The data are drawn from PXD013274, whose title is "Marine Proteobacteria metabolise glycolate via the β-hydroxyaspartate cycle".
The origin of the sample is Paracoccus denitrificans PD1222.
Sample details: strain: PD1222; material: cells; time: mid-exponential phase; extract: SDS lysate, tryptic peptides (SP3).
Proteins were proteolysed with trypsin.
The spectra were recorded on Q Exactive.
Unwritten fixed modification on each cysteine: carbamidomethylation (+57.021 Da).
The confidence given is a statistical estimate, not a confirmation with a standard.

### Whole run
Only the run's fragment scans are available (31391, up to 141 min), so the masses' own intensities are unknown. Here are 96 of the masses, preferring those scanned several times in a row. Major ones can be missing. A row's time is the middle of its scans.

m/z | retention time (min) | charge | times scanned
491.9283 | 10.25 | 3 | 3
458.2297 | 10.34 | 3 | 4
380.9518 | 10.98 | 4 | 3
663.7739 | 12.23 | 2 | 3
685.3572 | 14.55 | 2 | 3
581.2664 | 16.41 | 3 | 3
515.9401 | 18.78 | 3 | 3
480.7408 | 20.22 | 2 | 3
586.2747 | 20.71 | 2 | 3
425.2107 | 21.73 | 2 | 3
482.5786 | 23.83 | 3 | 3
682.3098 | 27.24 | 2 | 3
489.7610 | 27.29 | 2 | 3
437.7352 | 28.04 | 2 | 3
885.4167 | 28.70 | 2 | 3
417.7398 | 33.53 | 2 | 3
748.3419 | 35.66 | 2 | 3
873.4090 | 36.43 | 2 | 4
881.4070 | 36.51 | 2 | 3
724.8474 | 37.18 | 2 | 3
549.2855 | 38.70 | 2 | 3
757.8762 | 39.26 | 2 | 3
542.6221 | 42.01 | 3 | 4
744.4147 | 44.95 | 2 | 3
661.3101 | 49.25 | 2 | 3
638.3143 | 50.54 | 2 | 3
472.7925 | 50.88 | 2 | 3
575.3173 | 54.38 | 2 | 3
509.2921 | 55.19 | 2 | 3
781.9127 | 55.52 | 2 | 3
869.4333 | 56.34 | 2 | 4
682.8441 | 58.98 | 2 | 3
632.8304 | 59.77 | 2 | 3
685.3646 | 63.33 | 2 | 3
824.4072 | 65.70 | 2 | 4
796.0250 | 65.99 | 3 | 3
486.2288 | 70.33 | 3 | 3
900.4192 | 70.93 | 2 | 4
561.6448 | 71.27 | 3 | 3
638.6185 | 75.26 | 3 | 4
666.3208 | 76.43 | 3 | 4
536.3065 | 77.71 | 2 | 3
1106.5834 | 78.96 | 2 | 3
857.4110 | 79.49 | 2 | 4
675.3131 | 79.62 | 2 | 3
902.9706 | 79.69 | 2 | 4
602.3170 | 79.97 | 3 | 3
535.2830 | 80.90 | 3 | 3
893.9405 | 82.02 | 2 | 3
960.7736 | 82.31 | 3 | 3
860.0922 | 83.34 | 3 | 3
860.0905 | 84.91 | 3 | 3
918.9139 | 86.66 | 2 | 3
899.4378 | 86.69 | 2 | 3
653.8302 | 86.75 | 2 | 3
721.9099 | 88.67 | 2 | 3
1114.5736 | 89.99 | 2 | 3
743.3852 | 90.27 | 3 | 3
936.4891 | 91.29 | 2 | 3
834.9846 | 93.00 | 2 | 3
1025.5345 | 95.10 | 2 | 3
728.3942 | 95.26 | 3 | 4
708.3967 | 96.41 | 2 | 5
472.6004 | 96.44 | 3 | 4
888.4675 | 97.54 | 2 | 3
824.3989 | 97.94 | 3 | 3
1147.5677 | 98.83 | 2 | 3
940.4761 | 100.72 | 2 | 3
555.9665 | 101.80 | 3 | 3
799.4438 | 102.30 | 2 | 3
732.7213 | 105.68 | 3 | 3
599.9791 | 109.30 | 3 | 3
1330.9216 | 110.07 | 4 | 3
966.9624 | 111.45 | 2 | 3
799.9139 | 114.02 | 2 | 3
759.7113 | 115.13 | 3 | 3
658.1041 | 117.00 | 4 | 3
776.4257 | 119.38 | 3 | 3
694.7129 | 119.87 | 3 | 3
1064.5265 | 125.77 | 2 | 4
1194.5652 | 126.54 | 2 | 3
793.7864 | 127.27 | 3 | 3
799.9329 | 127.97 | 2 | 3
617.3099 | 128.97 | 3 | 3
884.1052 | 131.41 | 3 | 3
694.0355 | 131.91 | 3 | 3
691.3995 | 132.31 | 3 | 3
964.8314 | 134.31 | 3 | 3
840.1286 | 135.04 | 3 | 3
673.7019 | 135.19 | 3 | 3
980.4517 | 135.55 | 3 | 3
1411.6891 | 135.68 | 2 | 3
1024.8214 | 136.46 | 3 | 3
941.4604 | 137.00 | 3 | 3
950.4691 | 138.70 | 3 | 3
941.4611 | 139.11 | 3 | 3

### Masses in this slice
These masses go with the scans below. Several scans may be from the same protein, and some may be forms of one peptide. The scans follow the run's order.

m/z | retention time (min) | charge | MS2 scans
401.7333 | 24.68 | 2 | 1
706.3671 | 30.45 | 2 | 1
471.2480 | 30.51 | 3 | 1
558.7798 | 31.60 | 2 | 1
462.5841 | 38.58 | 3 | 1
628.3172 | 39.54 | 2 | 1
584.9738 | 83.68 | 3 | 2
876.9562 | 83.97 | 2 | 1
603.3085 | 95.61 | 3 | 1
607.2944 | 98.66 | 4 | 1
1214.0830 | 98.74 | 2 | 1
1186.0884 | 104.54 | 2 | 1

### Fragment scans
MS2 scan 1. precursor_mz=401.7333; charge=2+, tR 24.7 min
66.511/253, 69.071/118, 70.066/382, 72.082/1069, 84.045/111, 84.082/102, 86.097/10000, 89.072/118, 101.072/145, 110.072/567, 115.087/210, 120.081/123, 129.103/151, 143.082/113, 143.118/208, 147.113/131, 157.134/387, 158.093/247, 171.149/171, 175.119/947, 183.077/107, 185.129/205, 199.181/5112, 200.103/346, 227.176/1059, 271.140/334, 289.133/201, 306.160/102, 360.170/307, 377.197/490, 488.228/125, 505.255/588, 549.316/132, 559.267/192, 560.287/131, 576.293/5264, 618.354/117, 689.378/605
Likeliest peptide: LIAQAMR, probability 0.99
Marked peaks:
Q-NH3 immonium: 84.045
L/I immonium: 86.097
Q immonium: 101.072
int. IA-CO: 157.134
y1-NH3: 158.093
y1: 175.119
int. IA: 185.129
a2: 199.181
int. AQ: 200.103
b2: 227.176
int. AQA: 271.140
y2-NH3: 289.133
y2: 306.160
y3-NH3: 360.170
y3: 377.197
y4-NH3: 488.228
y4: 505.255
y5-NH3: 559.267
y5: 576.293
y6: 689.378

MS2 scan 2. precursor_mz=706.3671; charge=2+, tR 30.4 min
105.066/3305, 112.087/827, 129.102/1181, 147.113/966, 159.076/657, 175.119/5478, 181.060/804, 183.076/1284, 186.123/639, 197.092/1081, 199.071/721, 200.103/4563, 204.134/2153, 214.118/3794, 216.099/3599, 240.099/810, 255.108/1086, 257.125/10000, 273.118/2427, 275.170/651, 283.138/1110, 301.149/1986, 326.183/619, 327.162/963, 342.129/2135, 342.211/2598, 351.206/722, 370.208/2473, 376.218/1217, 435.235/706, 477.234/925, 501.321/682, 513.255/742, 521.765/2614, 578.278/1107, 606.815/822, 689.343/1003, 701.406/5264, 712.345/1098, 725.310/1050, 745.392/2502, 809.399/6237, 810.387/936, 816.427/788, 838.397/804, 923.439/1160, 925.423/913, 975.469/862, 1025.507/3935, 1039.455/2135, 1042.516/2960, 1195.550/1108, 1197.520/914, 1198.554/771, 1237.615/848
Likeliest peptide: AQGLPEDAEGLRR, probability 0.99
Marked peaks:
R-NH3 immonium: 112.087
y1: 175.119
b2-NH3: 183.076
b2: 200.103
b3-NH3: 240.099
b3: 257.125
int. PED: 342.129
a4: 342.211
y6^2: 351.206
b4: 370.208
y4: 501.321
y9-NH3^2: 513.255
y9^2: 521.765
y11^2: 606.815
y6: 701.406
y7: 816.427
y9-NH3: 1025.507
y9: 1042.516
b12: 1237.615
Probable co-eluting peptide: VNSANSLM[Oxidation]SDTAGK, charge 2, m/z 705.83; its peaks: y1 147.113, y2 204.134, b2 214.118, y3 275.170, b3 301.149, y4 376.218, y6 578.278, y7 725.310, y8 838.397, y9 925.423

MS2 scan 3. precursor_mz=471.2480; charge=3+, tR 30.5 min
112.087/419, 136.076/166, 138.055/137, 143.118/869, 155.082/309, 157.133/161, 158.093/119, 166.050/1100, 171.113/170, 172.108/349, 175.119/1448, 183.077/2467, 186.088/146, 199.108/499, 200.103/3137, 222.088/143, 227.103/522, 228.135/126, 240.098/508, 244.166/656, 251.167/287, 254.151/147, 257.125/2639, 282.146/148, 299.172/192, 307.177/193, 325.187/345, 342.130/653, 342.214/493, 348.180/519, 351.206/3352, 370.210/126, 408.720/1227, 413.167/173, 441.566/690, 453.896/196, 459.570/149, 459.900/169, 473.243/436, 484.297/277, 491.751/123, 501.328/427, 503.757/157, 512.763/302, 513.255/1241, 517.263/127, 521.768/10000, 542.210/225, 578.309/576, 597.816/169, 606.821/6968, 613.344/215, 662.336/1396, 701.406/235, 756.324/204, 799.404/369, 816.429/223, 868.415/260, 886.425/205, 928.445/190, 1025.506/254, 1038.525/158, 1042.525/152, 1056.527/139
The same neutral mass as scan 2, in a different charge state and at about the same time. Shared peaks include scan 2's y1, y4, y6, y6^2, y7, y9, y9^2 and y11^2.
Likeliest peptide: AQGLPEDAEGLRR, probability 0.99
Marked peaks:
R-NH3 immonium: 112.087
int. GL-CO: 143.118
y1-NH3: 158.093
int. GL: 171.113
a2: 172.108
y1: 175.119
b2-NH3: 183.077
int. QG: 186.088
int. PE-CO: 199.108
b2: 200.103
int. PE: 227.103
b3-NH3: 240.098
y4^2: 251.167
b3: 257.125
int. QGL: 299.172
y5-NH3^2: 307.177
int. PED: 342.130
a4: 342.214
y6^2: 351.206
b4: 370.210
y7^2: 408.720
int. PEDA: 413.167
y8^2: 473.243
y4-NH3: 484.297
y4: 501.328
y9-H2O^2: 512.763
y9-NH3^2: 513.255
y9^2: 521.768
int. PEDAE: 542.210
y10^2: 578.309
y11-H2O^2: 597.816
y11^2: 606.821
y5-NH3: 613.344
y12-NH3^2: 662.336
y6: 701.406
y7-NH3: 799.404
y7: 816.429
y8-NH3: 928.445
y9-NH3: 1025.506
y9: 1042.525

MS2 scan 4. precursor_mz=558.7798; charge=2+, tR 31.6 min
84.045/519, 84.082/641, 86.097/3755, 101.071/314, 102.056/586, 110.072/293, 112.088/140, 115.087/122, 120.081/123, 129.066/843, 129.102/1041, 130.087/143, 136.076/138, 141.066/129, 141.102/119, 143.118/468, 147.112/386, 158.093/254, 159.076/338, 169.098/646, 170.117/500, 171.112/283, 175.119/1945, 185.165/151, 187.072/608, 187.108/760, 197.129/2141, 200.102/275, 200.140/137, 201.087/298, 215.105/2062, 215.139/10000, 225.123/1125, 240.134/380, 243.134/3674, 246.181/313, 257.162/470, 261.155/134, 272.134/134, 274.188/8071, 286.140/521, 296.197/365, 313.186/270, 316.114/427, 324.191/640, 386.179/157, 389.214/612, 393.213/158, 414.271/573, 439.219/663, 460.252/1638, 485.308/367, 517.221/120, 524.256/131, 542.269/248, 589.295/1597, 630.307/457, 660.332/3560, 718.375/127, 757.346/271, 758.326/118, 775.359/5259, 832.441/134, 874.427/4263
Likeliest peptide: EIVDAEADVR, probability 0.99
Marked peaks:
E-H2O immonium: 84.045
L/I immonium: 86.097
a1: 102.056
R-NH3 immonium: 112.088
y1-NH3: 158.093
int. DA-CO: 159.076
y1: 175.119
int. DA: 187.072
int. AE: 201.087
a2: 215.139
b2-H2O: 225.123
b2: 243.134
y2-NH3: 257.162
y2: 274.188
int. VDA: 286.140
int. DAE: 316.114
b3-H2O: 324.191
y3: 389.214
b4-H2O: 439.219
y4: 460.252
y5: 589.295
y6: 660.332
y7-H2O: 757.346
y7-NH3: 758.326
y7: 775.359
y8: 874.427

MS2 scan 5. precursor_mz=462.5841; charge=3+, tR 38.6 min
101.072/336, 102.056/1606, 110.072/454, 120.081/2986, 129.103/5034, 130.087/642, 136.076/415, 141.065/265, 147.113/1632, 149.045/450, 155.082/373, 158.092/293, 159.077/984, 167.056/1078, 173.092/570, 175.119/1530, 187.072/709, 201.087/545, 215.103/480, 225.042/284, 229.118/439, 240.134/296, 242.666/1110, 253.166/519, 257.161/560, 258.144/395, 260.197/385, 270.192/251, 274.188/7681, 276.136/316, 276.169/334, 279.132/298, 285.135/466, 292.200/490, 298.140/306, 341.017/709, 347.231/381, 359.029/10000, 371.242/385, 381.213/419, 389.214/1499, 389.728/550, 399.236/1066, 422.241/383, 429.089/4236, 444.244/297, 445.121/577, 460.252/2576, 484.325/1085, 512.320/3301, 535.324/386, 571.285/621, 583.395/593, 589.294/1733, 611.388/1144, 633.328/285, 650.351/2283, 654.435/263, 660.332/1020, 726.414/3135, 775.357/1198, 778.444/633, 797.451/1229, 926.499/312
Compared with scan 4, the neutral mass is about 269.19 Da heavier. The peaks in common include scan 4's y1, y2, y3, y4, y5, y6 and y7. Moved by the same mass: scan 4's b2 to 512.320 (b4 here).
Likeliest peptide: LREIVDAEADVR, probability 0.99
Marked peaks:
E immonium: 102.056
y1-NH3: 158.092
y1: 175.119
b2-NH3: 253.166
y2-NH3: 257.161
b2: 270.192
y2: 274.188
a3: 371.242
y3: 389.214
b3: 399.236
y4: 460.252
a4: 484.325
b4: 512.320
y5-H2O: 571.285
a5: 583.395
y5: 589.294
b5: 611.388
y6: 660.332
b6: 726.414
y7: 775.357
b7: 797.451
b8: 926.499
Probable co-eluting peptide: FKDLFQK, charge 2, m/z 463.26; its peaks: y1 147.113, b2 276.169, y3 422.241, y4 535.324, y5 650.351, y6 778.444

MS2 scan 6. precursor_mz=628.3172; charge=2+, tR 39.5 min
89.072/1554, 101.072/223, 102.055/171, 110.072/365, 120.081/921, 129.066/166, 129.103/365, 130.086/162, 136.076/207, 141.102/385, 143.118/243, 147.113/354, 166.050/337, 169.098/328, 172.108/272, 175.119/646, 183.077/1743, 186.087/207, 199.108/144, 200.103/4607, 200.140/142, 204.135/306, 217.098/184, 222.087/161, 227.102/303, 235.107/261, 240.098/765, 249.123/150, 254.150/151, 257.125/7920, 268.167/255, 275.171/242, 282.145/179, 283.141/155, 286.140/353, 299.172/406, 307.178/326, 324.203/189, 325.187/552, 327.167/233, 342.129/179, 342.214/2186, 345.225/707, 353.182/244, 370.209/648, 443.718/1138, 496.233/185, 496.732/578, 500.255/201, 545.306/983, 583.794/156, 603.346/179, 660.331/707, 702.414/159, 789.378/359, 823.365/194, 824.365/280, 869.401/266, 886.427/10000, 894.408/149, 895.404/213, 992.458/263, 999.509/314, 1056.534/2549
Compared with scan 2, this peptide measures about 156.10 Da lighter. Recurring here: that scan's b2, b3, b4 and y1. Shifted by that mass, divided by the ion's charge: scan 2's y4 to 345.225 (y3 here), y6 to 545.306 (y5 here), y7 to 660.331 (y6 here), y9 to 886.427 (y8 here), y9^2 to 443.718 (y8^2 here).
Likeliest peptide: AQGLPEDAEGLR, probability 0.99
Marked peaks:
Q immonium: 101.072
E immonium: 102.055
a2: 172.108
y1: 175.119
b2-NH3: 183.077
int. QG: 186.087
int. PE-CO: 199.108
b2: 200.103
int. PE: 227.102
b3-NH3: 240.098
b3: 257.125
int. GLP: 268.167
int. QGL: 299.172
int. PED: 342.129
a4: 342.214
y3: 345.225
b4-NH3: 353.182
b4: 370.209
y8^2: 443.718
y9^2: 500.255
y5: 545.306
y11-H2O^2: 583.794
y6: 660.331
y7: 789.378
y8-NH3: 869.401
y8: 886.427
y9: 999.509
y10: 1056.534

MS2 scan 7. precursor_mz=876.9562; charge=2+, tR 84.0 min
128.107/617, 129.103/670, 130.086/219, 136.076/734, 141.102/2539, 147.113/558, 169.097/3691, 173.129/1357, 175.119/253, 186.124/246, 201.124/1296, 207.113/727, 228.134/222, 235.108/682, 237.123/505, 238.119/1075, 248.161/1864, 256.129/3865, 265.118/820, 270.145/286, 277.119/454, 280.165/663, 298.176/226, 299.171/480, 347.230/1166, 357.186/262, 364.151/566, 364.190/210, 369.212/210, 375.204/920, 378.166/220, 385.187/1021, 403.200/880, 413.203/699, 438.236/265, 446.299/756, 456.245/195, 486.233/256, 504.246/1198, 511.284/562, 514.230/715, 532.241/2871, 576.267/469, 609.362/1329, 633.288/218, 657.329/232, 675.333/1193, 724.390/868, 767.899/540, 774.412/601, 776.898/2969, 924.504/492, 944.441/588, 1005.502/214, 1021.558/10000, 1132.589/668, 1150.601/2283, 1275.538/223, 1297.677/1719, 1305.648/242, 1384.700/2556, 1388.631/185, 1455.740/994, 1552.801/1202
Likeliest peptide: VTPASFEPSIDYVVTK, probability 0.99
Marked peaks:
y1-H2O: 129.103
y1-NH3: 130.086
Y immonium: 136.076
int. PA-CO: 141.102
y1: 147.113
int. PA: 169.097
a2: 173.129
b2: 201.124
int. SF-CO: 207.113
int. SF: 235.108
int. PAS-H2O: 238.119
y2: 248.161
int. PAS: 256.129
int. TPA: 270.145
int. FE: 277.119
b3-H2O: 280.165
b3: 298.176
y3: 347.230
int. SFE: 364.151
b4: 369.212
int. DYV: 378.166
int. PASF: 403.200
int. PSID: 413.203
b5-H2O: 438.236
y4: 446.299
b5: 456.245
y9^2: 511.284
int. PASFE: 532.241
int. PSIDY: 576.267
y5: 609.362
int. PSIDYV: 675.333
y6: 724.390
y14-H2O^2: 767.899
y14^2: 776.898
y8: 924.504
y9: 1021.558
y10-H2O: 1132.589
y10: 1150.601
y11: 1297.677
y12: 1384.700
y13: 1455.740
y14: 1552.801

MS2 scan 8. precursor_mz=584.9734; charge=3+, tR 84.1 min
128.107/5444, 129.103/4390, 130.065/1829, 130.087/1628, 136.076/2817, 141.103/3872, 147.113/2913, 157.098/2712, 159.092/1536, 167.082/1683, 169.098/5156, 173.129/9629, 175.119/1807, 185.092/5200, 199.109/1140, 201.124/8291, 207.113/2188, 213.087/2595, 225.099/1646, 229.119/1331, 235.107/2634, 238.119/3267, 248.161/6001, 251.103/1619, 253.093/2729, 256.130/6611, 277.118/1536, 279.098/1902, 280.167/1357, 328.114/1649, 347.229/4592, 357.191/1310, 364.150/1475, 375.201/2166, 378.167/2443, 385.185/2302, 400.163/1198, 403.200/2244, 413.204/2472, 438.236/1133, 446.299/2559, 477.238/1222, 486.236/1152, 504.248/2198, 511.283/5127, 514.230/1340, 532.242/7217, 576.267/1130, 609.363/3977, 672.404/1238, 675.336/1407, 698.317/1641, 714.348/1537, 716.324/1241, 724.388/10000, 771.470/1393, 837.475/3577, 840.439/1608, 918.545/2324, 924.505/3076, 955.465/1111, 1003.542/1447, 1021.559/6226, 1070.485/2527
The same neutral mass as scan 7, at another charge and at about the same time. Recurring here: that scan's y2, y3, y4, y5, y6, y8, y9 and y9^2.
Likeliest peptide: VTPASFEPSIDYVVTK, probability 0.99
Marked peaks:
y1-H2O: 129.103
y1-NH3: 130.087
Y immonium: 136.076
int. PA-CO: 141.103
y1: 147.113
int. PS-CO: 157.098
int. PS-H2O: 167.082
int. PA: 169.098
a2: 173.129
int. PS: 185.092
int. TP: 199.109
b2: 201.124
int. SF-CO: 207.113
int. ID: 229.119
int. SF: 235.107
int. PAS-H2O: 238.119
y2: 248.161
int. DY-CO: 251.103
int. PAS: 256.130
int. FE: 277.118
int. DY: 279.098
b3-H2O: 280.167
y3: 347.229
int. SFE: 364.150
int. DYV: 378.167
int. PASF: 403.200
int. PSID: 413.204
b5-H2O: 438.236
y4: 446.299
int. DYVV: 477.238
y9^2: 511.283
int. PASFE: 532.242
int. PSIDY: 576.267
y5: 609.363
int. PSIDYV: 675.336
b7-H2O: 714.348
y6: 724.388
y7: 837.475
y8: 924.505
y9-H2O: 1003.542
y9: 1021.559

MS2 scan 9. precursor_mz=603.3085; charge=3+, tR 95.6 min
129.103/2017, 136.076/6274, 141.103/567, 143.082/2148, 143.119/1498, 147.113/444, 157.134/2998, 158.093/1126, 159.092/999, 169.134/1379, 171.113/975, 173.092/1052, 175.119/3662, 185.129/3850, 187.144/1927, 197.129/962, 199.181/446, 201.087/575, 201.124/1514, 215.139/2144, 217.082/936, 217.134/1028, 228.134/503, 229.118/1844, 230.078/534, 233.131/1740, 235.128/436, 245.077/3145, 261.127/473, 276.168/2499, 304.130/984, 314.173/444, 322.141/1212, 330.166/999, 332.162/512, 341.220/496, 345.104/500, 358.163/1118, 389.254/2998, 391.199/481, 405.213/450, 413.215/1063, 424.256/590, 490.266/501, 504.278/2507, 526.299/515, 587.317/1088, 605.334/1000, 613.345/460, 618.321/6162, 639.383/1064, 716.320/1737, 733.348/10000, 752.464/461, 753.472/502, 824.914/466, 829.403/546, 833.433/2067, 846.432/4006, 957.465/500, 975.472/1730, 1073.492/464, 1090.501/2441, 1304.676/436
Likeliest peptide: LAVGYTLDELDNDITR, probability 0.99
Marked peaks:
Y immonium: 136.076
int. AV-CO: 143.119
a2: 157.134
y1-NH3: 158.093
int. AV: 171.113
y1: 175.119
b2: 185.129
int. TL-CO: 187.144
int. TL-H2O: 197.129
int. LD-CO: 201.124
int. TL: 215.139
int. DE-CO: 217.082
int. AVG: 228.134
int. LD: 229.118
int. DN: 230.078
int. DE: 245.077
y2: 276.168
int. GYT-H2O: 304.130
int. GYT: 322.141
int. TLD: 330.166
b4: 341.220
int. DND: 345.104
int. LDE: 358.163
y3: 389.254
int. AVGY: 391.199
b5: 504.278
b6-H2O: 587.317
b6: 605.334
y5: 618.321
y6-NH3: 716.320
y6: 733.348
y7-NH3: 829.403
b8: 833.433
y7: 846.432
y8-H2O: 957.465
y8: 975.472
y9-NH3: 1073.492
y9: 1090.501
Probable co-eluting peptide: M[Oxidation]IAELEDAYILLHEK, charge 3, m/z 601.98; its peaks: y1 147.113, b2 261.127, b3 332.162, y3 413.215, y4 526.299, y5 639.383, y6 752.464

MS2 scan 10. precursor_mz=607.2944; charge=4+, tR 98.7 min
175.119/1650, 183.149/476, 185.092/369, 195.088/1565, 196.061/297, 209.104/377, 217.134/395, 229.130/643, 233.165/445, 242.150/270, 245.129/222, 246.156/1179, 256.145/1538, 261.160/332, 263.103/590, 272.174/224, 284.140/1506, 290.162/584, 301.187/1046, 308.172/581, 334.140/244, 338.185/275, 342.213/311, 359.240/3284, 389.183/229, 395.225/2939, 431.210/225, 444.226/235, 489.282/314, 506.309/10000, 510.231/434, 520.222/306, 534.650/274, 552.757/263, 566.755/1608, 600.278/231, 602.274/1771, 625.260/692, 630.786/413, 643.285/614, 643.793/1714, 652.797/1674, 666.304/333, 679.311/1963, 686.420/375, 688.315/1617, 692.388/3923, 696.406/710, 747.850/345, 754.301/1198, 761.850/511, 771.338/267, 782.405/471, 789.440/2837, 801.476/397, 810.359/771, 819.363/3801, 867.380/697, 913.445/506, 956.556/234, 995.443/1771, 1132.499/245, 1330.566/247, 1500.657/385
Likeliest peptide: HGLSDDEIQHATAFDPWFLAR, probability 0.99
Marked peaks:
y1: 175.119
b2: 195.088
int. HA: 209.104
y2-NH3: 229.130
int. FL-CO: 233.165
int. IQ: 242.150
y2: 246.156
int. PW-CO: 256.145
int. FL: 261.160
int. FD: 263.103
int. PW: 284.140
b3-H2O: 290.162
b3: 308.172
int. AFD: 334.140
y5-NH3^2: 338.185
y3-NH3: 342.213
y3: 359.240
y6^2: 395.225
int. PWF: 431.210
y7-NH3^2: 444.226
y4-NH3: 489.282
y4: 506.309
b5: 510.231
b10^2: 566.755
b11^2: 602.274
b6: 625.260
b12-H2O^2: 643.793
b12^2: 652.797
b13-H2O^2: 679.311
b13^2: 688.315
y5: 692.388
b7: 754.301
b14^2: 761.850
y6: 789.440
b15-H2O^2: 810.359
b15^2: 819.363
b8: 867.380
b9: 995.443
b10: 1132.499

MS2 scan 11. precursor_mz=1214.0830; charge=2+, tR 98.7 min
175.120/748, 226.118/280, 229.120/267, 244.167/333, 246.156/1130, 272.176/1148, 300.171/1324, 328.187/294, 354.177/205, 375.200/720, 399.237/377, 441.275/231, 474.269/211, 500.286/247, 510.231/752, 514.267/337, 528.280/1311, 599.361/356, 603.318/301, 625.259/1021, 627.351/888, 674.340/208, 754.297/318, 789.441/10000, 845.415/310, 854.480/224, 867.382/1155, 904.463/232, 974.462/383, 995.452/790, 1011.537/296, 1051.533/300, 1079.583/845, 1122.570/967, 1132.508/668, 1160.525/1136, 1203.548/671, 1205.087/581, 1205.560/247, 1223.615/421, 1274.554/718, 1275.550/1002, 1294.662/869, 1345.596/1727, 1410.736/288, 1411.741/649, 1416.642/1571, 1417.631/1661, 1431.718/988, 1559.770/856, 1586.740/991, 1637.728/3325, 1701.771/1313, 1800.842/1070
Likeliest peptide: HGLSDDEIQHATAFDPWFLAR with an M+1 precursor, probability 0.99
Marked peaks:
y1: 175.120
y2: 246.156
b5: 510.231
y10-H2O^2: 603.318
b6: 625.259
b7: 754.297
y6: 789.441
b8: 867.382
y7: 904.463
b9: 995.452
y8: 1051.533
y9: 1122.570
b10: 1132.508
b11: 1203.548
prec-NH3^2: 1205.087
y10: 1223.615
y11: 1294.662
y12: 1431.718
y13: 1559.770
b15: 1637.728

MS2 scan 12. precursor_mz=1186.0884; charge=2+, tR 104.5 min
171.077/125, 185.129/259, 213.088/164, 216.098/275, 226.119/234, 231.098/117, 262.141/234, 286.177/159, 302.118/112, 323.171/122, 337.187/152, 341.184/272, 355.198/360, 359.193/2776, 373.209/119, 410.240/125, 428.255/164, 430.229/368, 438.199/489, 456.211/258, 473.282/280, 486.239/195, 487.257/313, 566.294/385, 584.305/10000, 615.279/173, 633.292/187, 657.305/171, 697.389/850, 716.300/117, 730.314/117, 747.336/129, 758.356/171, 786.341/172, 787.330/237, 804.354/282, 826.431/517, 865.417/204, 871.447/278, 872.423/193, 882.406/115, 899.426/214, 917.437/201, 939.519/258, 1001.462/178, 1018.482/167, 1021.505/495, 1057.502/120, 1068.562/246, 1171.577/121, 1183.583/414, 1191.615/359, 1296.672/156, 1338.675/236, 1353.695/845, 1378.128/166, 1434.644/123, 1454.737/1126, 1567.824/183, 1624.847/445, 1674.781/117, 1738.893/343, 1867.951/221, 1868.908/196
Likeliest peptide: ALTSMENGLTGLDEIEIPGAPDK, probability 0.99
Marked peaks:
b2: 185.129
int. PD: 213.088
int. PGA: 226.119
y2: 262.141
b3: 286.177
int. PGAP: 323.171
y3-H2O: 341.184
b4-H2O: 355.198
y3: 359.193
b4: 373.209
y4: 430.229
int. PGAPD: 438.199
b5-H2O: 486.239
y5: 487.257
y6-H2O: 566.294
y6: 584.305
b6-H2O: 615.279
b6: 633.292
y7: 697.389
b7-NH3: 730.314
b7: 747.336
b8-H2O: 786.341
b8-NH3: 787.330
b8: 804.354
y8: 826.431
b9-H2O: 899.426
b9: 917.437
y9: 939.519
b10-NH3: 1001.462
b10: 1018.482
b11-H2O: 1057.502
y10: 1068.562
b12-NH3: 1171.577
y11: 1183.583
y12: 1296.672
y13: 1353.695
y14: 1454.737
y15: 1567.824
y16: 1624.847
b16: 1674.781
y17: 1738.893
y18: 1867.951

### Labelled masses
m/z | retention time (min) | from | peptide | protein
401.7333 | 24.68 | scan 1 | LIAQAMR | carB
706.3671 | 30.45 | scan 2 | AQGLPEDAEGLRR | carB
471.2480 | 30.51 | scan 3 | AQGLPEDAEGLRR | carB
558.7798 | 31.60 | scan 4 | EIVDAEADVR | carB
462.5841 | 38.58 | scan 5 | LREIVDAEADVR | carB
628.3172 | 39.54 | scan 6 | AQGLPEDAEGLR | carB
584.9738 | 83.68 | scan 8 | VTPASFEPSIDYVVTK | carB
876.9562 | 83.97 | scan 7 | VTPASFEPSIDYVVTK | carB
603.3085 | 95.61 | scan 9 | LAVGYTLDELDNDITR | carB
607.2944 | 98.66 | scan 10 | HGLSDDEIQHATAFDPWFLAR | carB
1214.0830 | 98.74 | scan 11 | HGLSDDEIQHATAFDPWFLAR with an M+1 precursor | carB
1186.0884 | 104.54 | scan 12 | ALTSMENGLTGLDEIEIPGAPDK | carB

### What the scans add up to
- Scans 1, 2, 3, 4, 5, 6, 7, 8, 9, 10, 11 and 12: 9 peptides of Carbamoyl phosphate synthase large chain (carB, A1B380). These scans cover residues 339-370, 410-432 and 449-501 of its 1110 residues.